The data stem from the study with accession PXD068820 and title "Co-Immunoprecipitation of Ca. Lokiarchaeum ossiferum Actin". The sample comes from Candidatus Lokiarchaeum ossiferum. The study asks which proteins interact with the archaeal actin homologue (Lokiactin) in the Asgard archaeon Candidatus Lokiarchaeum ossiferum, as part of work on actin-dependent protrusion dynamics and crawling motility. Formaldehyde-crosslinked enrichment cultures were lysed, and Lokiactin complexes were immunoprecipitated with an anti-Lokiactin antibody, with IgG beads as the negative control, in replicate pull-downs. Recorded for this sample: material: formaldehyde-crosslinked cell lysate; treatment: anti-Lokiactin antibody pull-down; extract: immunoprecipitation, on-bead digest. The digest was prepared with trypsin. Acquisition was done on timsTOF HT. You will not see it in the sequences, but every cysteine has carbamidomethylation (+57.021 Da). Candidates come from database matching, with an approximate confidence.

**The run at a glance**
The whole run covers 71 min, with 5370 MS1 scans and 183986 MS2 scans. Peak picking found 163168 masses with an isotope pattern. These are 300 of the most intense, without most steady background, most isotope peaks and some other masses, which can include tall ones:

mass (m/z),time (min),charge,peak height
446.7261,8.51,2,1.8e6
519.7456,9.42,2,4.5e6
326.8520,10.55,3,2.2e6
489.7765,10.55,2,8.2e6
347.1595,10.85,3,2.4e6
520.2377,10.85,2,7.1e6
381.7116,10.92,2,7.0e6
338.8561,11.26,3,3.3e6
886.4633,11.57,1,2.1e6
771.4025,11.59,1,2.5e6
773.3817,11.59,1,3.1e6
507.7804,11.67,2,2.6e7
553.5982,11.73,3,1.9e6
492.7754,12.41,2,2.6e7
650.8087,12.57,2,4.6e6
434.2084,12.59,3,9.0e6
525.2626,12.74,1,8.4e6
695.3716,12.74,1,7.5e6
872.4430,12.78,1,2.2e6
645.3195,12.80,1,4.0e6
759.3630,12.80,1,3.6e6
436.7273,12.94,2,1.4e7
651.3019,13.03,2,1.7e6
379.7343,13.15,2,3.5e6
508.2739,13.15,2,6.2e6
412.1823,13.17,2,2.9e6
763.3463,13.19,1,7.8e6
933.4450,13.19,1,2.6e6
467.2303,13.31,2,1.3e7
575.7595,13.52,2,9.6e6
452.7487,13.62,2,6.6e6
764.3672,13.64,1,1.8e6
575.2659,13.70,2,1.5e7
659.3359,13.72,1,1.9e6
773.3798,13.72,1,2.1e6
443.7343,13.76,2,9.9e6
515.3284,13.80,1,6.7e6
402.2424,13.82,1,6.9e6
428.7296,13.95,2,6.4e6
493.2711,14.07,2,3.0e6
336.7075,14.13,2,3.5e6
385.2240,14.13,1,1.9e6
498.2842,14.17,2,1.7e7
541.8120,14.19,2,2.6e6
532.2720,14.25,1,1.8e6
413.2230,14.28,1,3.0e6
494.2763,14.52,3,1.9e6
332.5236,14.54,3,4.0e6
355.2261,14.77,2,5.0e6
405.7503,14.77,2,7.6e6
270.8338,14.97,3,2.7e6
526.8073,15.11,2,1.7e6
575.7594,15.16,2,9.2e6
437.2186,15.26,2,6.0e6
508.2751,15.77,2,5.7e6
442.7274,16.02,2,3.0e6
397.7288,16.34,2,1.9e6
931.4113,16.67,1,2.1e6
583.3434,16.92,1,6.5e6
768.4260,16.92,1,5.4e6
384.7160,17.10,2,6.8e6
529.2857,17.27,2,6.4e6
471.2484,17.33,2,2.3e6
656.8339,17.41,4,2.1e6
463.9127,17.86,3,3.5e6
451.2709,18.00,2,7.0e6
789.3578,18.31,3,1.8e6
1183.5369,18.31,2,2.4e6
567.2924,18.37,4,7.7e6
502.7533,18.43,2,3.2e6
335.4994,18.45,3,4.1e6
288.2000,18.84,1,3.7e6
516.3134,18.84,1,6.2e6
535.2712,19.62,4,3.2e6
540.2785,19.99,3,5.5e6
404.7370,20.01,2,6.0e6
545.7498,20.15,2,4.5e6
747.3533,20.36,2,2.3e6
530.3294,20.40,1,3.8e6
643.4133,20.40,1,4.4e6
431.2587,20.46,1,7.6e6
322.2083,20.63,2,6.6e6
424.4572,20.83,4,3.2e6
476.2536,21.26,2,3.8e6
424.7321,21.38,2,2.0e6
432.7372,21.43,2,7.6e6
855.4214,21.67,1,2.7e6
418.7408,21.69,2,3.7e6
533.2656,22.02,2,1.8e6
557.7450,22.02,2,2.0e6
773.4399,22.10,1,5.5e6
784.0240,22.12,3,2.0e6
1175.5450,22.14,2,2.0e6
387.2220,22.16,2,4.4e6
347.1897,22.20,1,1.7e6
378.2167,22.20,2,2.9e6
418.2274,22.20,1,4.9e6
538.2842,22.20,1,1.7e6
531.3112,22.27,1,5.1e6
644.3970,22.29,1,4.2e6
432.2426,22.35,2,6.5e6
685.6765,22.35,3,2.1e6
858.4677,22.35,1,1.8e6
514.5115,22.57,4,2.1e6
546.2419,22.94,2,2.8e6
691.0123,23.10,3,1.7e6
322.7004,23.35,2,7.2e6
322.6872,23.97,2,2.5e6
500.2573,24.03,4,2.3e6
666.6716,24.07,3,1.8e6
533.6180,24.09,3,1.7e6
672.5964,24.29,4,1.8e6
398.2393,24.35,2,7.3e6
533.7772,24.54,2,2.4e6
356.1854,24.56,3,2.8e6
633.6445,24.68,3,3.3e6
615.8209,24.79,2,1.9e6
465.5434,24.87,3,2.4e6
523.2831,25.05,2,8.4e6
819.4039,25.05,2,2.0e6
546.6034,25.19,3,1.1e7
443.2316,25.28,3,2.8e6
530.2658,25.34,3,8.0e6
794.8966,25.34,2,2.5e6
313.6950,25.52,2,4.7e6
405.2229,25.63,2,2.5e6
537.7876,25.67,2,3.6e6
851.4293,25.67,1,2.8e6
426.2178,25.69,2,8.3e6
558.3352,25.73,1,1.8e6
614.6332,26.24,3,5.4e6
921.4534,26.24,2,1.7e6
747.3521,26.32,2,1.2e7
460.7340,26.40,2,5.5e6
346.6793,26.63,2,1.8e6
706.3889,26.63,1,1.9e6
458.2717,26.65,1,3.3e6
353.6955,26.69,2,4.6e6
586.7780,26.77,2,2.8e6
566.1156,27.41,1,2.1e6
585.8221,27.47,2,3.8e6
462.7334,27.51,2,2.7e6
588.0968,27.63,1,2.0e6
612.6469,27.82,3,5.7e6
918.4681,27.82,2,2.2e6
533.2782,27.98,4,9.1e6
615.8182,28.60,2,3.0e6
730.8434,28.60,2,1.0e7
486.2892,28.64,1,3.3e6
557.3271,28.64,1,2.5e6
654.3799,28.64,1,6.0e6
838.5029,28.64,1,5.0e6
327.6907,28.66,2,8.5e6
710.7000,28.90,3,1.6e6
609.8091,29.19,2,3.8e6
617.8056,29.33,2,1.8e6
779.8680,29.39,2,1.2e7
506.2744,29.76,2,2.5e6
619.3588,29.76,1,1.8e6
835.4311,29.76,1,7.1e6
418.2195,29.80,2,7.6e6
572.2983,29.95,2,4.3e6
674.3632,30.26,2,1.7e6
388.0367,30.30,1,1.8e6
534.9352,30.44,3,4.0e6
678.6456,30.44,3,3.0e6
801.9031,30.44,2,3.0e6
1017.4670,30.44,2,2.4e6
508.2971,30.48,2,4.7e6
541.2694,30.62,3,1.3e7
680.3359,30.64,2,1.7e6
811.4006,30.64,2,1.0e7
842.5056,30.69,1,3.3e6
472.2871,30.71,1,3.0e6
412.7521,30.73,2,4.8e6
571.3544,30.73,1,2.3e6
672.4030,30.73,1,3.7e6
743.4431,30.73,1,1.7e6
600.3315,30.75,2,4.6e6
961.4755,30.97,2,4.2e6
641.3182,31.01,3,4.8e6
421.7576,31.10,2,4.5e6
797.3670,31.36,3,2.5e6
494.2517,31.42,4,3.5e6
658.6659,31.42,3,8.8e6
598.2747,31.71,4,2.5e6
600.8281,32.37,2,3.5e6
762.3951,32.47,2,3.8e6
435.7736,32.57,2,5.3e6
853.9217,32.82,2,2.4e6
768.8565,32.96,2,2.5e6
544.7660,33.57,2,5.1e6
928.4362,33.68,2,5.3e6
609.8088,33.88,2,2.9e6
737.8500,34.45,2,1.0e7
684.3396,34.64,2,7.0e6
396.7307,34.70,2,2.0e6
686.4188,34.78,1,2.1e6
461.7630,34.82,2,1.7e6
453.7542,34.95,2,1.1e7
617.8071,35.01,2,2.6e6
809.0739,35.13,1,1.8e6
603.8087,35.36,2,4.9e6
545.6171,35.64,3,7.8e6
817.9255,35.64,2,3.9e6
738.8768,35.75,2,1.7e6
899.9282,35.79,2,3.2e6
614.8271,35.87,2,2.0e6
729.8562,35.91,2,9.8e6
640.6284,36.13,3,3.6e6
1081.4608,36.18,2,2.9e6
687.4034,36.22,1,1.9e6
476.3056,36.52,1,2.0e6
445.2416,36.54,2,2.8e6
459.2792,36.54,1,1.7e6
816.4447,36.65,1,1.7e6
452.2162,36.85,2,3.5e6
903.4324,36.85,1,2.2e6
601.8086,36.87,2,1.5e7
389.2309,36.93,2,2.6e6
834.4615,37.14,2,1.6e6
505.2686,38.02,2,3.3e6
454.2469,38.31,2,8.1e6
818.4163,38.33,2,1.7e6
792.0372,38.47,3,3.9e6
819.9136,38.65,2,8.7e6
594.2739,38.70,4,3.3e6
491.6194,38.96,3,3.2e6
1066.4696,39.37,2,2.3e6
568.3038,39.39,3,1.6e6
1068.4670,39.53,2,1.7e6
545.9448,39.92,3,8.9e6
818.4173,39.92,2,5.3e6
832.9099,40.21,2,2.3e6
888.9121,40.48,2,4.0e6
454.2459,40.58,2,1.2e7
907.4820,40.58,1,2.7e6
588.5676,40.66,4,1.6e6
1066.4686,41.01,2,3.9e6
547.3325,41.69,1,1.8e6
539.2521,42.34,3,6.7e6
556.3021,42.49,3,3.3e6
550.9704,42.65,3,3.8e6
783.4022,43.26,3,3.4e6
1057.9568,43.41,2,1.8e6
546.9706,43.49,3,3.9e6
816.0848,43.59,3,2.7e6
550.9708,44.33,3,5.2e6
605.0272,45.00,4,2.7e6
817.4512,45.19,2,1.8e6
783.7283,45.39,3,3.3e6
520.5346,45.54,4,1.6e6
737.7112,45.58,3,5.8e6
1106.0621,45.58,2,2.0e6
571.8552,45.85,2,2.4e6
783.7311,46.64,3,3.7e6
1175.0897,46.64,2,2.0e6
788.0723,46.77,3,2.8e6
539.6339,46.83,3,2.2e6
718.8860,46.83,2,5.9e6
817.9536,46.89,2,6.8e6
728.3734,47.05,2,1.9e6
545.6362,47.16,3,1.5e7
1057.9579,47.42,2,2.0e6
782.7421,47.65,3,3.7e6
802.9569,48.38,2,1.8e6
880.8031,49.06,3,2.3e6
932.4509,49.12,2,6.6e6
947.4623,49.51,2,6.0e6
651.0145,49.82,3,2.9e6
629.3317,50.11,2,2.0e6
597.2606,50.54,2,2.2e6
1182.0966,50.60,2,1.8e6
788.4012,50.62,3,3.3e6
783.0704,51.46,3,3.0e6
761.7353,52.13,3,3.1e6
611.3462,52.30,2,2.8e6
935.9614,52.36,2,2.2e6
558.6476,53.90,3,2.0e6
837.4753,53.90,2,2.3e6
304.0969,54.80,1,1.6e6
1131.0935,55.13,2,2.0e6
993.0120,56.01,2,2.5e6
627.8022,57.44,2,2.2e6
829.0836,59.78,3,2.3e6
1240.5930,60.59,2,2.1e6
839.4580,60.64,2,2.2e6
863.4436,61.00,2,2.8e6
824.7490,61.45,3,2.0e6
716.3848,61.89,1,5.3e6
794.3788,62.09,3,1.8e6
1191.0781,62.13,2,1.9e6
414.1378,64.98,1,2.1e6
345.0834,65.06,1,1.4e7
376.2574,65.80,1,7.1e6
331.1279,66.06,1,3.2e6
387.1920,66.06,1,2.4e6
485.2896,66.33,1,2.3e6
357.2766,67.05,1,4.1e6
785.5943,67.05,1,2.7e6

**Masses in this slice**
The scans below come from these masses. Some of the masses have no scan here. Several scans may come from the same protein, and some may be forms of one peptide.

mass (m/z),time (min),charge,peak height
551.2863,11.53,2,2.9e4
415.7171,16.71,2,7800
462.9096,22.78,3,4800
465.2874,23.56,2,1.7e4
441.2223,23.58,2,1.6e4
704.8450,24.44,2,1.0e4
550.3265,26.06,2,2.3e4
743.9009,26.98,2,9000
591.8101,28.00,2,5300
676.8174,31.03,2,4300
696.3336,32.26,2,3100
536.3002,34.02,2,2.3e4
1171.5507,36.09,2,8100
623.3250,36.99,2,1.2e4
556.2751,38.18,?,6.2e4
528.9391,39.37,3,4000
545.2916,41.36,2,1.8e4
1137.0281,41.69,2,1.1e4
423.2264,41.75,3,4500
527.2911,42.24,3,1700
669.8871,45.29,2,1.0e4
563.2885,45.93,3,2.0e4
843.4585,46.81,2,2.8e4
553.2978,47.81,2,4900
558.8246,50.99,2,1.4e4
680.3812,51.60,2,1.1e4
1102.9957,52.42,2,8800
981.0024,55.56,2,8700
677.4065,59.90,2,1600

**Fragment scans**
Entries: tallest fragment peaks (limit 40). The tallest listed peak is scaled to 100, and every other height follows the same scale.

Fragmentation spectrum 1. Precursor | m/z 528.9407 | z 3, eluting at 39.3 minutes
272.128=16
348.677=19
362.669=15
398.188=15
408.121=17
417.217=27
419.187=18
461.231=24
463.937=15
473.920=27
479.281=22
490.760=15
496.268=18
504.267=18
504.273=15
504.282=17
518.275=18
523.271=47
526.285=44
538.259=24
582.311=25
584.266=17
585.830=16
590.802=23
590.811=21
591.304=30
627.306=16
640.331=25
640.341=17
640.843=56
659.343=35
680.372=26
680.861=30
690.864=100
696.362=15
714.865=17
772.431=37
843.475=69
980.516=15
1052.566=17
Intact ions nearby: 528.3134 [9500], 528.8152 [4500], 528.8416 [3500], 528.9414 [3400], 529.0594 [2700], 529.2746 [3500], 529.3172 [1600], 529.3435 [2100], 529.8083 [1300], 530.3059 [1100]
Sequences that fit:
  GFTVEAHALELQNR (confidence 99%)
Source protein: S-adenosyl-L-methionine-dependent tRNA 4-demethylwyosine synthase (NEF87_001421, A0ABY6HRE5)
Matched peaks: b7-H2O++ (362.669) | b8-H2O++ (398.188) | y3 (417.217) | y8++ (490.760) | precursor-NH3+++ (523.271) | y9++ (526.285) | y10++ (590.811) | b12-NH3++ (640.331) | y11++ (640.341) | y5 (659.343) | y12++ (690.864) | y6 (772.431) | y7 (843.475) | y8 (980.516)

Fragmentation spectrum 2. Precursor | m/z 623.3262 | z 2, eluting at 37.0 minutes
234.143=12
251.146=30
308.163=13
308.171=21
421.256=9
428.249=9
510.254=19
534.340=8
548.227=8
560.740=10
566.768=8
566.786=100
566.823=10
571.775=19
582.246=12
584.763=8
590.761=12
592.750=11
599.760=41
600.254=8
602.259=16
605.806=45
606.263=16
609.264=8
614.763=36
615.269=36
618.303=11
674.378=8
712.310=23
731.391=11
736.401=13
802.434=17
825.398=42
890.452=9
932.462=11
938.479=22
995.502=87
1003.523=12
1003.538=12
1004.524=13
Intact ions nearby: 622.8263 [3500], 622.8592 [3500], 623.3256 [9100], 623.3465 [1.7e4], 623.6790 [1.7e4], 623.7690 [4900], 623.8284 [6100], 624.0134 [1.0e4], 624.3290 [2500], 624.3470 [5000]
Sequences that fit:
  LHGIISDFESK (confidence 99%)
Source protein: Chromosome partition protein Smc (NEF87_003522, A0ABY6HUP1)
Matched peaks: y2 (234.143) | b2 (251.146) | b3 (308.171) | b4 (421.256) | y4 (510.254) | b5 (534.340) | y10++ (566.786) | y6 (712.310) | b7 (736.401) | y7 (825.398) | y8 (938.479) | y9 (995.502)

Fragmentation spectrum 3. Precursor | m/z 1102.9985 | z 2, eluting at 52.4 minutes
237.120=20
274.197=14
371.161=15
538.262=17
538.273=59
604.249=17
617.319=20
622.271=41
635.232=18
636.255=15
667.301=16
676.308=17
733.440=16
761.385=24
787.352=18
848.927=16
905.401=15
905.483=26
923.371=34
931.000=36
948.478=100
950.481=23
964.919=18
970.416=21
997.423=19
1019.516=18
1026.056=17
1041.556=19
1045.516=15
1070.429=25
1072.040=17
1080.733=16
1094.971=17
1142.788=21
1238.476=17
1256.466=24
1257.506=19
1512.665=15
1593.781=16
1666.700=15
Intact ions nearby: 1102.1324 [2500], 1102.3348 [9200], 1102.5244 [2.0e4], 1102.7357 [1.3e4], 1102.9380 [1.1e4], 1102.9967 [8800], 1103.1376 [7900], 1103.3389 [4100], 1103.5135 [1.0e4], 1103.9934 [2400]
Sequences that fit: unknown

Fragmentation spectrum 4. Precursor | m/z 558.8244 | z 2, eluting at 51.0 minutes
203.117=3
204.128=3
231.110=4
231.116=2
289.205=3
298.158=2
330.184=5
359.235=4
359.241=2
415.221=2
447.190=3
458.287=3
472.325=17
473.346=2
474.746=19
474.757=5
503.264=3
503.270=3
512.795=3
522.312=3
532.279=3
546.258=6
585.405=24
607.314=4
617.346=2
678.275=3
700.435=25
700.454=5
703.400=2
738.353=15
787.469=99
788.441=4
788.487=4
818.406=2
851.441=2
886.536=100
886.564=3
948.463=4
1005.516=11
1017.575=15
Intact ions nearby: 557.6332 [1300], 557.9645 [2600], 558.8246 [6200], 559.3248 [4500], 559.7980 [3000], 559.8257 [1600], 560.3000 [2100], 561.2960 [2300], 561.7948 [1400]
Sequences that fit:
  VMVSDLIAIR (confidence 99%)
Source protein: Chromosome partition protein Smc (NEF87_003522, A0ABY6HUP1)
Matched peaks: b2 (231.116) | b3 (330.184) | y3 (359.241) | internal VSDL (415.221) | y4 (472.325) | y5 (585.405) | y6 (700.435) | y7 (787.469) | y8 (886.536) | y9 (1017.575)
Likely also present: LGPLMTMLDK (2+), giving y5 (607.314) | y6 (738.353) | y7 (851.441) | y9 (1005.516)

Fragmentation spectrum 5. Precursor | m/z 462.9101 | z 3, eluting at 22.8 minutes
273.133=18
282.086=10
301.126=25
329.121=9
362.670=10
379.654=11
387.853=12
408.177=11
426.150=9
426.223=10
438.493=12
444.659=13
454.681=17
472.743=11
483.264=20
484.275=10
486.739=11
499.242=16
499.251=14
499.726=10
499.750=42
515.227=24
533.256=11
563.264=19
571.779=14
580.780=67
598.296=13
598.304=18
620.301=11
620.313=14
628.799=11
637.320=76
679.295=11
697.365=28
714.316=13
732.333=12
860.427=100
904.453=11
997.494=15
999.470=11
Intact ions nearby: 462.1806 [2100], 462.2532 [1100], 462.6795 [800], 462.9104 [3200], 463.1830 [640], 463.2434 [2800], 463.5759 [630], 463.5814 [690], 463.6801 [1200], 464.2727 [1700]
Sequences that fit:
  ILYHYVDHAQK (confidence 99%)
Source protein: S-adenosyl-L-methionine-dependent tRNA 4-demethylwyosine synthase (NEF87_001421, A0ABY6HRE5)
Matched peaks: y4 (483.264) | y8++ (499.242) | internal HYVD (515.227) | internal YHYV (563.264) | y9-H2O++ (571.779) | y9++ (580.780) | y5 (598.296) | y10-NH3++ (628.799) | y10++ (637.320) | y6 (697.365) | y7 (860.427) | b7 (904.453) | y8 (997.494)

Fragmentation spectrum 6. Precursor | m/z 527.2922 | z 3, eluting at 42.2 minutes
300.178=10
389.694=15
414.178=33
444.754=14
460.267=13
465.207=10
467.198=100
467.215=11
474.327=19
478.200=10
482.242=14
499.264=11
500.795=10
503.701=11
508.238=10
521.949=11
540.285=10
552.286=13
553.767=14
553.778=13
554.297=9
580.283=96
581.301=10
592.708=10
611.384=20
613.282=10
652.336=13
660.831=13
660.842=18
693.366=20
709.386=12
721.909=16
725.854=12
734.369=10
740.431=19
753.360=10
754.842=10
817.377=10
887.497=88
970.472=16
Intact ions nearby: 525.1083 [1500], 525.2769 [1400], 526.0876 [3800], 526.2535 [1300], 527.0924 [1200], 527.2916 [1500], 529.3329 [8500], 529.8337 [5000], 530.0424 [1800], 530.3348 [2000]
Sequences that fit:
  HSQNLIFEHITLK (confidence 99%)
Source protein: S-adenosyl-L-methionine-dependent tRNA 4-demethylwyosine synthase (NEF87_001421, A0ABY6HRE5)
Matched peaks: internal FEH (414.178) | b4 (467.198) | y4 (474.327) | y8++ (500.795) | a5 (552.286) | b9++ (553.778) | b5 (580.283) | y5 (611.384) | b11++ (660.842) | b6 (693.366) | y12++ (721.909) | y6 (740.431) | y7 (887.497)

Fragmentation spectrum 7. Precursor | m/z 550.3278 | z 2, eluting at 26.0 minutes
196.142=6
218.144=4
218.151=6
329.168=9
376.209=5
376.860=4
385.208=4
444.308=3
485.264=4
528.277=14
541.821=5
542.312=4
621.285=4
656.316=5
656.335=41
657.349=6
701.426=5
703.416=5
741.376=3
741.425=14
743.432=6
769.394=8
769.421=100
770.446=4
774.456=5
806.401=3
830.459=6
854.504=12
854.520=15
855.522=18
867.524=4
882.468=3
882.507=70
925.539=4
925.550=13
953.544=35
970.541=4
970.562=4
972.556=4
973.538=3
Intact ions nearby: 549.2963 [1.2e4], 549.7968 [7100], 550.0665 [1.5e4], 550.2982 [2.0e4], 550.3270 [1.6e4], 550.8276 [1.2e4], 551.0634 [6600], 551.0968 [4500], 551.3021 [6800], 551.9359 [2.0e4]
Sequences that fit:
  IREEQLLAK (confidence 95%)
Source protein: Chromosome partition protein Smc (NEF87_003522, A0ABY6HUP1)
Matched peaks: y2 (218.151) | b6-H2O++ (376.209) | b6++ (385.208) | y8-NH3++ (485.264) | b4 (528.277) | precursor-NH3++ (541.821) | b5 (656.335) | y6 (701.426) | a6 (741.425) | b6 (769.421) | y7 (830.459) | b7 (882.507) | a8 (925.550) | b8 (953.544)

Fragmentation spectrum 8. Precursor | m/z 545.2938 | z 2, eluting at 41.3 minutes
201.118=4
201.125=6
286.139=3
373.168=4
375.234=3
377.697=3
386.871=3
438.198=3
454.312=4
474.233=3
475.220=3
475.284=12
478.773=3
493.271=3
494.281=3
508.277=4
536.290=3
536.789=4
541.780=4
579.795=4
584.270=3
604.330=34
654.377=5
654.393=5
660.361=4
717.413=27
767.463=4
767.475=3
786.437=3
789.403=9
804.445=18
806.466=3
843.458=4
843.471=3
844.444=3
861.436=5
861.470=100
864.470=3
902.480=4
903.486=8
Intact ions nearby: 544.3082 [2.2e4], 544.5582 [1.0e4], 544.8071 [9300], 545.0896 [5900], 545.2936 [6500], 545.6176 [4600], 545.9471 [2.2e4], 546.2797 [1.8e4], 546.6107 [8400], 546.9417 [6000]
Sequences that fit:
  DLGSLESQLK (confidence 99%)
Source protein: Chromosome partition protein Smc (NEF87_003522, A0ABY6HUP1)
Matched peaks: a2 (201.125) | b3 (286.139) | b4 (373.168) | y4 (475.284) | y9-H2O++ (478.773) | precursor-H2O++ (536.290) | y5 (604.330) | y6 (717.413) | y7-H2O (786.437) | y7 (804.445) | y8-H2O (843.458) | y8-NH3 (844.444) | y8 (861.470)

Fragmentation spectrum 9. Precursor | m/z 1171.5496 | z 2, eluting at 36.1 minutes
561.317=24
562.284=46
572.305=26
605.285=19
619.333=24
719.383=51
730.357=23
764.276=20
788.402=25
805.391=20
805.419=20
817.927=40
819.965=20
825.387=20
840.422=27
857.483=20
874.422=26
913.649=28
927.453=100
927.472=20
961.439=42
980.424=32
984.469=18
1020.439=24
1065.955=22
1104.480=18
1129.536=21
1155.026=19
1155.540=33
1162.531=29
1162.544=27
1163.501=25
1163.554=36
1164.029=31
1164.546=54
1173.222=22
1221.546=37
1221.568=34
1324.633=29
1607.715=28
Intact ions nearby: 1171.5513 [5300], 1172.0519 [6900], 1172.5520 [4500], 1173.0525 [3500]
Sequences that fit:
  AYIEQLSSQTNQANTMANTEK (confidence 60%)
  anything else (confidence 40%)
Source protein: Chromosome partition protein Smc (NEF87_003522, A0ABY6HUP1), if the peptide is right
Matched peaks: y5 (562.284) | b5 (605.285) | b7 (805.419) | b8-H2O (874.422) | y9-H2O (961.439) | precursor-H2O++ (1162.544) | y11 (1221.546) | y15-NH3 (1607.715)

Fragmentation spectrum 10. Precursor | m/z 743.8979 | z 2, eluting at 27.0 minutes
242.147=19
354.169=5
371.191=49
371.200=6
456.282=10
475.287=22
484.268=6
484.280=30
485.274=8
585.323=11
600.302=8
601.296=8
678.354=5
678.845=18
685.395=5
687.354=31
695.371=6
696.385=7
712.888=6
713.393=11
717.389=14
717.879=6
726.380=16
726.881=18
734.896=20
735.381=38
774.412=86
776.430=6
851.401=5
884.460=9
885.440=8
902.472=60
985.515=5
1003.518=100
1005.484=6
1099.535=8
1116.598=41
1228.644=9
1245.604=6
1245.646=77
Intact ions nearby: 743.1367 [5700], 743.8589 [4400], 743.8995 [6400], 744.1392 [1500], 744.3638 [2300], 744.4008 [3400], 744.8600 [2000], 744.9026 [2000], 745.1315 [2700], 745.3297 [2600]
Sequences that fit:
  LQELTQGNQSLQK (confidence 99%)
Source protein: Chromosome partition protein Smc (NEF87_003522, A0ABY6HUP1)
Matched peaks: b2 (242.147) | b3-NH3 (354.169) | b3 (371.191) | a4 (456.282) | y4 (475.287) | b4 (484.280) | b5 (585.323) | y12-H2O++ (678.354) | y12-NH3++ (678.845) | y12++ (687.354) | b6-H2O (695.371) | b6 (713.393) | y6 (717.389) | precursor-H2O++ (734.896) | precursor-NH3++ (735.381) | y7 (774.412) | b8 (884.460) | y8-NH3 (885.440) | y8 (902.472) | y9-H2O (985.515) | y9 (1003.518) | b10 (1099.535) | y10 (1116.598) | y11 (1245.646)

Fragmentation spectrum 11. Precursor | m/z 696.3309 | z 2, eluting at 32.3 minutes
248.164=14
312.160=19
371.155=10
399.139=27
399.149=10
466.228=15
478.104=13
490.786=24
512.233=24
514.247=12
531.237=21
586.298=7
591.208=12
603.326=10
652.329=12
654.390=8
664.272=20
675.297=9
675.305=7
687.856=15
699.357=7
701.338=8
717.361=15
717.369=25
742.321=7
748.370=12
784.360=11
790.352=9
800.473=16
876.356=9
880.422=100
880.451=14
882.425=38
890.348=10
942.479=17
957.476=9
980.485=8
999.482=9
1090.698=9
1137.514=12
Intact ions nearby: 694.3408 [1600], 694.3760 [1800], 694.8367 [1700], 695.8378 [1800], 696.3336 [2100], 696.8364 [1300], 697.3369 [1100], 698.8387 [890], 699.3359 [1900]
Sequences that fit:
  [Gln->pyro-Glu]-QAESIYNSNQVR (confidence 90%)
Source protein: Chromosome partition protein Smc (NEF87_003522, A0ABY6HUP1)
Matched peaks: a4 (371.155) | b4 (399.149) | b5 (512.233) | y5-NH3 (586.298) | b6 (675.297) | y6-H2O (699.357) | y6 (717.361) | y7 (880.422)

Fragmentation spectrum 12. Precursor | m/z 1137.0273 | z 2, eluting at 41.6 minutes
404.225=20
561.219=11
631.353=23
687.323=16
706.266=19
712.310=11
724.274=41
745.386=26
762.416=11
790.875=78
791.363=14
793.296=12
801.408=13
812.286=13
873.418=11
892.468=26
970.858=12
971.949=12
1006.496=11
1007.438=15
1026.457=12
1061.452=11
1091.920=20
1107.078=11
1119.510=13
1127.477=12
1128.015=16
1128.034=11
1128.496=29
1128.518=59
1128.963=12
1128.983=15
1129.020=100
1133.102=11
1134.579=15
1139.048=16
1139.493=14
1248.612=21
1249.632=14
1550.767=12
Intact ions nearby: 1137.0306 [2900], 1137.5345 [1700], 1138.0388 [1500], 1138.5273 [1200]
Sequences that fit:
  ETESNYSTLNQNFNNLTQR (confidence 99%)
Source protein: Chromosome partition protein Smc (NEF87_003522, A0ABY6HUP1)
Matched peaks: y3 (404.225) | b5 (561.219) | y5 (631.353) | b6-H2O (706.266) | b6 (724.274) | y6 (745.386) | b7-H2O (793.296) | y7 (892.468) | y8 (1006.496) | b9-H2O (1007.438) | precursor-H2O++ (1128.015) | precursor-NH3++ (1128.518) | precursor-NH3++ isotope (1129.020) | y9 (1134.579) | b10 (1139.493) | y10 (1248.612)

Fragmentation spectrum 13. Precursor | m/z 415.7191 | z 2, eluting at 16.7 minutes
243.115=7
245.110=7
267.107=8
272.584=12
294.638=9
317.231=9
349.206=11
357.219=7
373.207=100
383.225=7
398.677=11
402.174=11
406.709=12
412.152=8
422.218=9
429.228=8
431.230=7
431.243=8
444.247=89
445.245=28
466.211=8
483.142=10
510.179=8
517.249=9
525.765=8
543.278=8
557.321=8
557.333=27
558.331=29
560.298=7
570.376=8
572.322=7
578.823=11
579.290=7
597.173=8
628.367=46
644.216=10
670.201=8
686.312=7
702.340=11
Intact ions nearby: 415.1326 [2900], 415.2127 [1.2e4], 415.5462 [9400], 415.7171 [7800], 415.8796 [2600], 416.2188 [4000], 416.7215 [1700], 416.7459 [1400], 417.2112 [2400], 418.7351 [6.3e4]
Sequences that fit:
  DSAIAPEK (confidence 98%)
Source protein: Chromosome partition protein Smc (NEF87_003522, A0ABY6HUP1)
Matched peaks: y3 (373.207) | precursor-H2O++ (406.709) | y4 (444.247) | y5 (557.333) | y6 (628.367)

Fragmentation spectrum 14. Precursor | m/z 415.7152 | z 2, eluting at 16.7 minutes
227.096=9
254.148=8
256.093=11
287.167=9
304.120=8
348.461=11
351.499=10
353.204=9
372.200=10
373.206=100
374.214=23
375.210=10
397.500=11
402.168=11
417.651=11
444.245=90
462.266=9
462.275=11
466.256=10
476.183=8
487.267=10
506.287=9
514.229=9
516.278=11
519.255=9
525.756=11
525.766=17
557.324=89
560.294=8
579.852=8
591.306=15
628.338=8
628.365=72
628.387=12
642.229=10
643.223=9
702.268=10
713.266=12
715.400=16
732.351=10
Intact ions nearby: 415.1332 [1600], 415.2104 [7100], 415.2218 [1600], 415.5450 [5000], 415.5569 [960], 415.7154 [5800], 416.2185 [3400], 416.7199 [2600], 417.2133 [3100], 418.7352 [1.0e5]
The same precursor as scan 13 and at about the same time. Shared peaks include that scan's y3, y4, y5 and y6.
Sequences that fit:
  DSAIAPEK (confidence 99%)
Source protein: Chromosome partition protein Smc (NEF87_003522, A0ABY6HUP1)
Matched peaks: b3-H2O (256.093) | y3 (373.206) | y4 (444.245) | y5 (557.324) | y6 (628.365) | y7 (715.400)

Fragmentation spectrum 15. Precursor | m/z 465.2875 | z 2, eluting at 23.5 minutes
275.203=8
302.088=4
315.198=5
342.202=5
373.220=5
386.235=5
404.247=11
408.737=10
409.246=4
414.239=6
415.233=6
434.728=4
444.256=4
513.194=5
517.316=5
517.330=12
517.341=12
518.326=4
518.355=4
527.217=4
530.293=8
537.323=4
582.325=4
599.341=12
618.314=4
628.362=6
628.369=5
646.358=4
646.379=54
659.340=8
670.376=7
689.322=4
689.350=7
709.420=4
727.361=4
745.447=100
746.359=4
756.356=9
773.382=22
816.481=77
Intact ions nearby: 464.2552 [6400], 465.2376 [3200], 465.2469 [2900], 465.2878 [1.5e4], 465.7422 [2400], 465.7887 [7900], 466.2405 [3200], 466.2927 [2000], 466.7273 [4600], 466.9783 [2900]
Sequences that fit:
  IADLLEKK (confidence 80%)
  anything else (confidence 20%)
Source protein: Chromosome partition protein Smc (NEF87_003522, A0ABY6HUP1), if the peptide is right
Matched peaks: y2 (275.203) | internal DLL (342.202) | y6++ (373.220) | y3-H2O (386.235) | y3 (404.247) | y7++ (408.737) | y4 (517.330) | y6 (745.447) | y7 (816.481)

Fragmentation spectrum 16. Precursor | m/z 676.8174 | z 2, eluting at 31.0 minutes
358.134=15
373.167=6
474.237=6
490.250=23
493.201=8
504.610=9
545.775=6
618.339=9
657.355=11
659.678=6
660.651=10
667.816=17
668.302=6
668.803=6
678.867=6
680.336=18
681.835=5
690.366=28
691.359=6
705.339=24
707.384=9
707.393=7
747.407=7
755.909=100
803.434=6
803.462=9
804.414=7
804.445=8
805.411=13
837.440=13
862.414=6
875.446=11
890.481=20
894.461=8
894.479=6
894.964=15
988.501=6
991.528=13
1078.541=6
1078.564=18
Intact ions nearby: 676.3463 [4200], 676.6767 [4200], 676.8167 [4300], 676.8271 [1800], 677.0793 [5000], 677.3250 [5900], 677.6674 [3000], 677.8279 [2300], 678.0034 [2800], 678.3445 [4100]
Sequences that fit:
  CNSTSISIVEDK (confidence 99%)
Source protein: Chromosome partition protein Smc (NEF87_003522, A0ABY6HUP1)
Matched peaks: y4 (490.250) | precursor-H2O++ (667.816) | precursor-NH3++ (668.302) | precursor-NH3++ isotope (668.803) | y6 (690.366) | y8 (890.481) | y9 (991.528) | y10 (1078.564)

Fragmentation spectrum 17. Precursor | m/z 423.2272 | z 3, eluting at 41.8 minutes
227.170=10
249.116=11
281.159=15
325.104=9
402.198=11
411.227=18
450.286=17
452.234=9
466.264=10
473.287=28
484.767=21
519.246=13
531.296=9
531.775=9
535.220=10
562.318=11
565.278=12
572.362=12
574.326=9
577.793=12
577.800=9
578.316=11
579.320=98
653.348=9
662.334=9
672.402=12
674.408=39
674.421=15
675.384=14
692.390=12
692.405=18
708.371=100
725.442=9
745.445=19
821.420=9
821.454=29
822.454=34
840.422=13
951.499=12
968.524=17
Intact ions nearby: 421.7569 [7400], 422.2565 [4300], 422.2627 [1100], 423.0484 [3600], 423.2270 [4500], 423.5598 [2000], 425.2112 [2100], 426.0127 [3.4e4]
Sequences that fit:
  IGEFIEEFRK (confidence 99%)
Source protein: S-adenosyl-L-methionine-dependent tRNA 4-demethylwyosine synthase (NEF87_001421, A0ABY6HRE5)
Matched peaks: y4-H2O++ (281.159) | y6++ (411.227) | y3 (450.286) | y7++ (484.767) | internal EFIE (519.246) | y9++ (577.793) | y4 (579.320) | y5 (708.371) | y6 (821.454) | y7-NH3 (951.499) | y7 (968.524)

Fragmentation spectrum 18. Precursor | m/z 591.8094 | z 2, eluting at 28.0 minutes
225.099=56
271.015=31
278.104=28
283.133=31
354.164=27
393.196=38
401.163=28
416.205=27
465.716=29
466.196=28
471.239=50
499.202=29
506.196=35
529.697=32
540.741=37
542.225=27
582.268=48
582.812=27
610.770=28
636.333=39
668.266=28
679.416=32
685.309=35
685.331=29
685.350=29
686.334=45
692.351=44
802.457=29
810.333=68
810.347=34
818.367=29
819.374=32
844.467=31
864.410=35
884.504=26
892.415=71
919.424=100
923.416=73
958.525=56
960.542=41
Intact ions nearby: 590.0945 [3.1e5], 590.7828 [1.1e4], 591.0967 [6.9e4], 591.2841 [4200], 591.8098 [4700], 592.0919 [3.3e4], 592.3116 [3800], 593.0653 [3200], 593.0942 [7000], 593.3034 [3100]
Sequences that fit:
  SHNDVDAAILK (confidence 99%)
Source protein: S-adenosyl-L-methionine-dependent tRNA 4-demethylwyosine synthase (NEF87_001421, A0ABY6HRE5)
Matched peaks: b2 (225.099) | internal DVDA (401.163) | precursor-H2O++ (582.812) | b6 (668.266) | b8 (810.333) | y8 (844.467) | b9 (923.416) | y9 (958.525)

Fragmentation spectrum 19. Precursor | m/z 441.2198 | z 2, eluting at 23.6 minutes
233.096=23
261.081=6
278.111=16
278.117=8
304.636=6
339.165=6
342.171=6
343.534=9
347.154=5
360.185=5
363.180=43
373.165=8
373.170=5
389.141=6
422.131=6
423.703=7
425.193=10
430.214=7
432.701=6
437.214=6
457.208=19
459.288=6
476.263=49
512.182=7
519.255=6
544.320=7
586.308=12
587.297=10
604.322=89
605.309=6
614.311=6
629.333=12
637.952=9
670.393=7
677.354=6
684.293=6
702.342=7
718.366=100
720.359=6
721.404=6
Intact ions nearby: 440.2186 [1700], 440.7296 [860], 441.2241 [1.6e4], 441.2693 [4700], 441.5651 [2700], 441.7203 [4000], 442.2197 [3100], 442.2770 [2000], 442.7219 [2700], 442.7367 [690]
Sequences that fit:
  YNQLMGR (confidence 99%)
Source protein: Chromosome partition protein Smc (NEF87_003522, A0ABY6HUP1)
Matched peaks: b2 (278.111) | y3 (363.180) | b3-NH3 (389.141) | internal QLMG (430.214) | precursor-NH3++ (432.701) | y4 (476.263) | b4 (519.255) | y5-NH3 (587.297) | y5 (604.322) | y6 (718.366)

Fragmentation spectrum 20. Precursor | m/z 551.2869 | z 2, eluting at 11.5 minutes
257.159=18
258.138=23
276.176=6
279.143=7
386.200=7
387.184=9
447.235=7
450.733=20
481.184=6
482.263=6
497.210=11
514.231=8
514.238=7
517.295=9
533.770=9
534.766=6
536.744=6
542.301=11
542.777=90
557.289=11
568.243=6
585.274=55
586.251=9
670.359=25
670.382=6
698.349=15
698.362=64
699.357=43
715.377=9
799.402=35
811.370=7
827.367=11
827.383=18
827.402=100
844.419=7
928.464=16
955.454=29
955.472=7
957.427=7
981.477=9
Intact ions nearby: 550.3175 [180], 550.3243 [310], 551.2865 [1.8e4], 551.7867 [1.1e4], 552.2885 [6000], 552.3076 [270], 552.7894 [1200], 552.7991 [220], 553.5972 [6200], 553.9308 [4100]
Sequences that fit:
  NRENAIEQK (confidence 99%)
Source protein: Chromosome partition protein Smc (NEF87_003522, A0ABY6HUP1)
Matched peaks: y2-H2O (257.159) | y3-H2O (386.200) | y3-NH3 (387.184) | b4-NH3 (497.210) | b4 (514.238) | y4 (517.295) | precursor-NH3++ (542.777) | b5-NH3 (568.243) | b5 (585.274) | a6 (670.359) | b6 (698.362) | a7 (799.402) | b7 (827.402) | b8 (955.454)

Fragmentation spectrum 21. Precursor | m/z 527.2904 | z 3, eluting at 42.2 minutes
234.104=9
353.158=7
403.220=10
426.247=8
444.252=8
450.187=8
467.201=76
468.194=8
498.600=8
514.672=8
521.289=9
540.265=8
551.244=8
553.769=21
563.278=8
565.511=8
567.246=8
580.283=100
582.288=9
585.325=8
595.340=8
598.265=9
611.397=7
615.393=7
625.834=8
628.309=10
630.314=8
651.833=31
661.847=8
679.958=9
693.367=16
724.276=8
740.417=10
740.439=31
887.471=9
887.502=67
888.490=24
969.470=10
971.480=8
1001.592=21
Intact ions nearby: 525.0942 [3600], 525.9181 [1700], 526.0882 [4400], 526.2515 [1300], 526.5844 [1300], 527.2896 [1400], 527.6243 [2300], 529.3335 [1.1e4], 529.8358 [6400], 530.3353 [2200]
Same precursor as scan 6 and at about the same time. Shared peaks include scan 6's b4, b5, b6, b9++, y5, y6 and y7.
Sequences that fit:
  HSQNLIFEHITLK (confidence 99%)
Source protein: S-adenosyl-L-methionine-dependent tRNA 4-demethylwyosine synthase (NEF87_001421, A0ABY6HRE5)
Matched peaks: b4++ (234.104) | b3 (353.158) | y7++ (444.252) | b4 (467.201) | precursor-H2O+++ (521.289) | b9++ (553.769) | b5 (580.283) | y5 (611.397) | b11-H2O++ (651.833) | b6 (693.367) | y6 (740.439) | y7 (887.502) | b8 (969.470)

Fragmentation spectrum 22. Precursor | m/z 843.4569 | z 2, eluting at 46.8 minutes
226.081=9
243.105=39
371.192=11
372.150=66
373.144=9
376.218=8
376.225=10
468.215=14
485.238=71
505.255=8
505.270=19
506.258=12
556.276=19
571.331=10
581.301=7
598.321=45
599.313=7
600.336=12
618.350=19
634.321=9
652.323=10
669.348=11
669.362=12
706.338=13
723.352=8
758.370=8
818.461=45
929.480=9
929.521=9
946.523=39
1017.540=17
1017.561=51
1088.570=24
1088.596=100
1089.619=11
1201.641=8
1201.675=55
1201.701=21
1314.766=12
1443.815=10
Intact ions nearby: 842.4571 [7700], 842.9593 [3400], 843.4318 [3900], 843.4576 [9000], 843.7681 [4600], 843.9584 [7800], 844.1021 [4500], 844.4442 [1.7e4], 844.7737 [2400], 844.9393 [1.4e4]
Sequences that fit:
  NQELLAAQSLIETQK (confidence 99%)
Source protein: Chromosome partition protein Smc (NEF87_003522, A0ABY6HUP1)
Matched peaks: b2-NH3 (226.081) | b2 (243.105) | internal QEL (371.192) | b3 (372.150) | y3 (376.218) | b4-NH3 (468.215) | b4 (485.238) | y4 (505.255) | b5-NH3 (581.301) | b5 (598.321) | y5-H2O (600.336) | y5 (618.350) | b6-NH3 (652.323) | b6 (669.362) | y7 (818.461) | y8-NH3 (929.480) | y8 (946.523) | y9 (1017.561) | y10 (1088.596) | y11 (1201.675) | y12 (1314.766) | y13 (1443.815)

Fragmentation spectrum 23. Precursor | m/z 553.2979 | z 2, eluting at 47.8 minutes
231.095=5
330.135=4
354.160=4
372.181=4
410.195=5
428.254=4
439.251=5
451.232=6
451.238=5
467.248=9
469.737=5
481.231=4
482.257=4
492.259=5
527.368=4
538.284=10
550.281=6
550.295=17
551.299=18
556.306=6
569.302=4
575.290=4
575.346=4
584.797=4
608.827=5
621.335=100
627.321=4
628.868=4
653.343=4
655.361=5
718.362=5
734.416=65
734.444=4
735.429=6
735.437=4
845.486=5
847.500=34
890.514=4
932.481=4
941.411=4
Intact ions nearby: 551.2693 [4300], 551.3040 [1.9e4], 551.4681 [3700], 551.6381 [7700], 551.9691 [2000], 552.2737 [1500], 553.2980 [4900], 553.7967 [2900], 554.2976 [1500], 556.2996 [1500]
Sequences that fit:
  EEIIAVFER (confidence 99%)
Source protein: S-adenosyl-L-methionine-dependent tRNA 4-demethylwyosine synthase (NEF87_001421, A0ABY6HRE5)
Matched peaks: a2 (231.095) | b3-H2O (354.160) | b3 (372.181) | y3 (451.232) | b4-H2O (467.248) | b5-H2O (538.284) | y4 (550.295) | b5 (556.306) | y5 (621.335) | b6 (655.361) | y6 (734.416) | y7 (847.500)

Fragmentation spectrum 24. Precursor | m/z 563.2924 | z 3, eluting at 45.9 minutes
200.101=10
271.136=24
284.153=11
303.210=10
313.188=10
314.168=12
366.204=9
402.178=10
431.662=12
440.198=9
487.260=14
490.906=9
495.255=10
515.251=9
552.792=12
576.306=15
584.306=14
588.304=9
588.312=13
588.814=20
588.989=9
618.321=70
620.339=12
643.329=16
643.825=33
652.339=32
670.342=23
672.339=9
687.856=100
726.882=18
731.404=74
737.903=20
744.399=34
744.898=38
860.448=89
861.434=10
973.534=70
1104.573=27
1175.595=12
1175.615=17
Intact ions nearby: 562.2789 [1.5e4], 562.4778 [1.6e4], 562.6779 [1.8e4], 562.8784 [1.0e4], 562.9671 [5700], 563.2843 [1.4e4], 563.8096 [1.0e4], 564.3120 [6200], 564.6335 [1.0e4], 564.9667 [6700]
Sequences that fit:
  AELAQAMIELGEERK (confidence 99%)
Source protein: Chromosome partition protein Smc (NEF87_003522, A0ABY6HUP1)
Matched peaks: y2 (303.210) | internal LAQ (313.188) | b3 (314.168) | y6++ (366.204) | internal MIEL (487.260) | b5-H2O (495.255) | y9++ (552.792) | b6 (584.306) | y10++ (588.312) | y5 (618.321) | y11-H2O++ (643.329) | y11-NH3++ (643.825) | y11++ (652.339) | y12++ (687.856) | y6 (731.404) | y13++ (744.399) | y13++ isotope (744.898) | y7 (860.448) | y8 (973.534) | y9 (1104.573) | y10 (1175.615)

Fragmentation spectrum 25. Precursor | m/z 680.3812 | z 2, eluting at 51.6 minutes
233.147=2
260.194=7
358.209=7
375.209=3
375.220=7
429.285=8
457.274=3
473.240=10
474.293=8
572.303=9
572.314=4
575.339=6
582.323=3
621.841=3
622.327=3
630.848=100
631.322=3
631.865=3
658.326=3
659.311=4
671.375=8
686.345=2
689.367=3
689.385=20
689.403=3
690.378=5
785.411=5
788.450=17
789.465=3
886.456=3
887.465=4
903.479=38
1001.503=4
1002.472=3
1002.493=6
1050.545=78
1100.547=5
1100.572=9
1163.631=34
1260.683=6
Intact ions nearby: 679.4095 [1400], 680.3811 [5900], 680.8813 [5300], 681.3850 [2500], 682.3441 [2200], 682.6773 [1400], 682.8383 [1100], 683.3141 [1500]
Sequences that fit:
  VPIFDVNTVDLK (confidence 99%)
Source protein: Chromosome partition protein Smc (NEF87_003522, A0ABY6HUP1)
Matched peaks: y2 (260.194) | internal PIF (358.209) | y3 (375.220) | a4 (429.285) | b4 (457.274) | internal PIFD (473.240) | y4 (474.293) | b5 (572.303) | y5 (575.339) | y10++ (582.323) | y11-H2O++ (621.841) | y11-NH3++ (622.327) | y11++ (630.848) | b6 (671.375) | internal PIFDVN (686.345) | y6 (689.385) | b7 (785.411) | y7 (788.450) | b8 (886.456) | y8 (903.479) | y9 (1050.545) | b10 (1100.572) | y10 (1163.631) | y11 (1260.683)

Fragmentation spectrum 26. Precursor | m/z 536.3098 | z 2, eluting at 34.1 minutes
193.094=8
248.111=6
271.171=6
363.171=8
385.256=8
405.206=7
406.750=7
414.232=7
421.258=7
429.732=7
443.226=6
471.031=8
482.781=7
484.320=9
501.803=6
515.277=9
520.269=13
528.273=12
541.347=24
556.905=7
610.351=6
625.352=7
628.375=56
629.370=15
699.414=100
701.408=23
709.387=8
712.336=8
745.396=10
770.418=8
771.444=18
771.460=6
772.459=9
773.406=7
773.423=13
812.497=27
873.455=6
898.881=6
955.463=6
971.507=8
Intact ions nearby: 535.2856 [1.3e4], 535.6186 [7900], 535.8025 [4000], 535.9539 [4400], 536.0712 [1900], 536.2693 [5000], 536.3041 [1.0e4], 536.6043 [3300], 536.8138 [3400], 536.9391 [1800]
Sequences that fit: unidentified

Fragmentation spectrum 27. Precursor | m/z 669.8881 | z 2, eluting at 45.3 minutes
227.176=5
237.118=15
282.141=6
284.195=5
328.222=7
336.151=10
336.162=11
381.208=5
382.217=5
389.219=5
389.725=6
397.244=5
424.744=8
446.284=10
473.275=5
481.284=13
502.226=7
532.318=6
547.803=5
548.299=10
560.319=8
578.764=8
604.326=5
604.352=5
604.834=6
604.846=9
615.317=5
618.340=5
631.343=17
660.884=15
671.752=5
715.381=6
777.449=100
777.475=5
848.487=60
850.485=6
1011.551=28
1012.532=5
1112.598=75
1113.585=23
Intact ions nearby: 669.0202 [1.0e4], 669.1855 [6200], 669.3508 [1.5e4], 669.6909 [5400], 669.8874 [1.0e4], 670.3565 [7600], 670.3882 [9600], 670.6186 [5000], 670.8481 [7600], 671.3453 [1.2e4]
Sequences that fit:
  ILTYAPSIVYAK (confidence 90%)
Source protein: Chromosome partition protein Smc (NEF87_003522, A0ABY6HUP1)
Matched peaks: b2 (227.176) | b3 (328.222) | y3 (381.208) | internal PSIV (397.244) | y8++ (424.744) | b4-H2O (473.275) | y10-H2O++ (547.803) | y11-NH3++ (604.834) | internal PSIVYA (631.343) | precursor-H2O++ (660.884) | y7 (777.449) | y8 (848.487) | y9 (1011.551) | y10 (1112.598)

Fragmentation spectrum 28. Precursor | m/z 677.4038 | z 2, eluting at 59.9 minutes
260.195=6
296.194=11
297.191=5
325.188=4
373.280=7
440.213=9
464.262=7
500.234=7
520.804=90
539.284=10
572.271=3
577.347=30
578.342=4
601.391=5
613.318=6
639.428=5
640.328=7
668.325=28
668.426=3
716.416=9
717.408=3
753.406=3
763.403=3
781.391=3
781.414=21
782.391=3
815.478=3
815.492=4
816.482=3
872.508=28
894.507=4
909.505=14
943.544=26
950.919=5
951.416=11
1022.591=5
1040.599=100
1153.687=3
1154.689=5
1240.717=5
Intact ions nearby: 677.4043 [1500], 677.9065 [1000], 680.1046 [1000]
Sequences that fit:
  VTLPGDVALDIIK (confidence 75%)
  anything else (confidence 25%)
Matched peaks: y2 (260.195) | b3-H2O (296.194) | y3 (373.280) | internal PGDVA (440.213) | y10++ (520.804) | y11++ (577.347) | y5 (601.391) | b8 (753.406) | y9 (943.544) | y10-H2O (1022.591) | y10 (1040.599) | y11 (1153.687)

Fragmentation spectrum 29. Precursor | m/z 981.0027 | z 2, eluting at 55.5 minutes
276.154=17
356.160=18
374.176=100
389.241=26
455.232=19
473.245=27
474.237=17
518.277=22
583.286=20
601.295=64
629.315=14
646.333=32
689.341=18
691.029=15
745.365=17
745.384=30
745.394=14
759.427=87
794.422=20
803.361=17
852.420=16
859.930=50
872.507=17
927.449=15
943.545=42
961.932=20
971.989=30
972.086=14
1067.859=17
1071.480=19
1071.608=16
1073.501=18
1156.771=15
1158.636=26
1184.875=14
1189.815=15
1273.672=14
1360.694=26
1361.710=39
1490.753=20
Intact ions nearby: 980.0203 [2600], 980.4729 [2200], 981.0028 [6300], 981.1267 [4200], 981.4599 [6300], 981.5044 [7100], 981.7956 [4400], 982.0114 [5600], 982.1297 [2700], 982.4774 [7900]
Sequences that fit:
  EIMVQSDSQAIIQELEK (confidence 99%)
Source protein: Chromosome partition protein Smc (NEF87_003522, A0ABY6HUP1)
Matched peaks: y2 (276.154) | b3-H2O (356.160) | b3 (374.176) | y3 (389.241) | b4-H2O (455.232) | b4 (473.245) | y4 (518.277) | b5-H2O (583.286) | b5 (601.295) | y5-NH3 (629.315) | y5 (646.333) | y6 (759.427) | y14++ (794.422) | b7 (803.361) | y15++ (859.930) | y7 (872.507) | y8 (943.545) | precursor-H2O++ (971.989) | b10-H2O (1071.480) | y9 (1071.608) | y10 (1158.636) | y11 (1273.672) | y12 (1360.694)

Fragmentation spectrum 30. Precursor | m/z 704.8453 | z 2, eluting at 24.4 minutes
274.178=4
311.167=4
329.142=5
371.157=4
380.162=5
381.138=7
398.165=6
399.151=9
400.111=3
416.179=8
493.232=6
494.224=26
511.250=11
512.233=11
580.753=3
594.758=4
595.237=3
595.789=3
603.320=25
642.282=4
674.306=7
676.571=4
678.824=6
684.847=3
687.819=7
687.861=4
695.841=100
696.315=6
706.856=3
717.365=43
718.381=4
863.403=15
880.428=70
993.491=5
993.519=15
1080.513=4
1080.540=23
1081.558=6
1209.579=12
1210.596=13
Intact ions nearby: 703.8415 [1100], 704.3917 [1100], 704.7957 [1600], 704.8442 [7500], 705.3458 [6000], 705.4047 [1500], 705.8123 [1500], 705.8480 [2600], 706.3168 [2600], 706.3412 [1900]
Against scan 11, this peptide measures about 17.03 Da heavier. The peaks in common include scan 11's y6 and y7. Moved by the same mass: that scan's b4 to 416.179.
Sequences that fit:
  QAESIYNSNQVR (confidence 99%)
Source protein: Chromosome partition protein Smc (NEF87_003522, A0ABY6HUP1)
Matched peaks: b3 (329.142) | b4-H2O (398.165) | b4-NH3 (399.151) | b4 (416.179) | internal ESIY (493.232) | b5-H2O (511.250) | b5-NH3 (512.233) | y5 (603.320) | b6-H2O (674.306) | precursor-H2O++ (695.841) | y6 (717.365) | y7-NH3 (863.403) | y7 (880.428) | y8 (993.519) | y9 (1080.540) | y10 (1209.579)

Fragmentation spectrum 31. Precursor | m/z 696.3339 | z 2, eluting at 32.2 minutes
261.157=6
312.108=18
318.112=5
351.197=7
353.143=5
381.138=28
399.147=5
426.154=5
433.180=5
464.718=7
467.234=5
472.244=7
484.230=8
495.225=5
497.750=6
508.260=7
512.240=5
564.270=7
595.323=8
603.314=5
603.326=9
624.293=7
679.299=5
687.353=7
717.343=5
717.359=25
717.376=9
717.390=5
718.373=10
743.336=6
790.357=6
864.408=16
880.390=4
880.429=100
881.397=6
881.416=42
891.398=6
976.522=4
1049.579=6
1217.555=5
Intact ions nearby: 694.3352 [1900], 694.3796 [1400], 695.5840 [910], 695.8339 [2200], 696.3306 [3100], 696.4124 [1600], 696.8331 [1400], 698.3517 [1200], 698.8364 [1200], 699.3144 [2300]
Same precursor as scan 11 and at about the same time. Shared peaks include scan 11's b4, b5, y6 and y7.
Sequences that fit:
  [Gln->pyro-Glu]-QAESIYNSNQVR (confidence 90%)
Source protein: Chromosome partition protein Smc (NEF87_003522, A0ABY6HUP1)
Matched peaks: b4-H2O (381.138) | b4 (399.147) | b5 (512.240) | y5 (603.326) | y6 (717.359) | y7 (880.429) | b11 (1217.555)

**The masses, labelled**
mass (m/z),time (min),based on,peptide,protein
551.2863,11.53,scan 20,NRENAIEQK,Chromosome partition protein Smc (A0ABY6HUP1)
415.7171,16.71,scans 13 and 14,DSAIAPEK,Chromosome partition protein Smc (A0ABY6HUP1)
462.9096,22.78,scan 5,ILYHYVDHAQK,S-adenosyl-L-methionine-dependent tRNA 4-demethylwyosine synthase (A0ABY6HRE5)
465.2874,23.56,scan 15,IADLLEKK (uncertain),"Chromosome partition protein Smc (A0ABY6HUP1), if the peptide is right"
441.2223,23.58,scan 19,YNQLMGR,Chromosome partition protein Smc (A0ABY6HUP1)
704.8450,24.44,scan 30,QAESIYNSNQVR,Chromosome partition protein Smc (A0ABY6HUP1)
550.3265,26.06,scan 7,IREEQLLAK,Chromosome partition protein Smc (A0ABY6HUP1)
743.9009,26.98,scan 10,LQELTQGNQSLQK,Chromosome partition protein Smc (A0ABY6HUP1)
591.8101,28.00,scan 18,SHNDVDAAILK,S-adenosyl-L-methionine-dependent tRNA 4-demethylwyosine synthase (A0ABY6HRE5)
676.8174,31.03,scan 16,CNSTSISIVEDK,Chromosome partition protein Smc (A0ABY6HUP1)
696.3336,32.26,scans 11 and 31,[Gln->pyro-Glu]-QAESIYNSNQVR,Chromosome partition protein Smc (A0ABY6HUP1)
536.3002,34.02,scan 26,not assigned,-
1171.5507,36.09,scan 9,AYIEQLSSQTNQANTMANTEK (uncertain),"Chromosome partition protein Smc (A0ABY6HUP1), if the peptide is right"
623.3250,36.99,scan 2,LHGIISDFESK,Chromosome partition protein Smc (A0ABY6HUP1)
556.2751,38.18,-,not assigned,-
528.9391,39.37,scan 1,GFTVEAHALELQNR,S-adenosyl-L-methionine-dependent tRNA 4-demethylwyosine synthase (A0ABY6HRE5)
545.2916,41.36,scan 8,DLGSLESQLK,Chromosome partition protein Smc (A0ABY6HUP1)
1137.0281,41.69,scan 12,ETESNYSTLNQNFNNLTQR,Chromosome partition protein Smc (A0ABY6HUP1)
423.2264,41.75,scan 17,IGEFIEEFRK,S-adenosyl-L-methionine-dependent tRNA 4-demethylwyosine synthase (A0ABY6HRE5)
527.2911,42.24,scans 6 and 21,HSQNLIFEHITLK,S-adenosyl-L-methionine-dependent tRNA 4-demethylwyosine synthase (A0ABY6HRE5)
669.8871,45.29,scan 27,ILTYAPSIVYAK,Chromosome partition protein Smc (A0ABY6HUP1)
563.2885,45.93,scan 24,AELAQAMIELGEERK,Chromosome partition protein Smc (A0ABY6HUP1)
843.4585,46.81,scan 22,NQELLAAQSLIETQK,Chromosome partition protein Smc (A0ABY6HUP1)
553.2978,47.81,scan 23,EEIIAVFER,S-adenosyl-L-methionine-dependent tRNA 4-demethylwyosine synthase (A0ABY6HRE5)
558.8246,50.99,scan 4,VMVSDLIAIR,Chromosome partition protein Smc (A0ABY6HUP1)
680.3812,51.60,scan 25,VPIFDVNTVDLK,Chromosome partition protein Smc (A0ABY6HUP1)
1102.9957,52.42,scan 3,not assigned,-
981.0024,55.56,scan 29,EIMVQSDSQAIIQELEK,Chromosome partition protein Smc (A0ABY6HUP1)
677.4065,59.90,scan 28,VTLPGDVALDIIK (uncertain),-

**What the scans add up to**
- Scans 1, 5, 6, 17, 18, 21 and 23: 6 peptides of S-adenosyl-L-methionine-dependent tRNA 4-demethylwyosine synthase (NEF87_001421, A0ABY6HRE5). These scans cover residues 123-135, 147-157, 214-224, 230-238, 259-268 and 375-388 of its 452 residues.
- Scans 2, 4, 7, 8, 10, 11, 12, 13, 14, 16, 19, 20, 22, 24, 25, 27, 29, 30 and 31: 16 peptides of Chromosome partition protein Smc (NEF87_003522, A0ABY6HUP1). These scans cover residues 23-32, 77-97, 103-128, 196-206, 211-220, 237-266, 350-374, 381-395, 398-416, 498-509 and 512-523 of its 534 residues. Scans 9 and 15 may belong here too.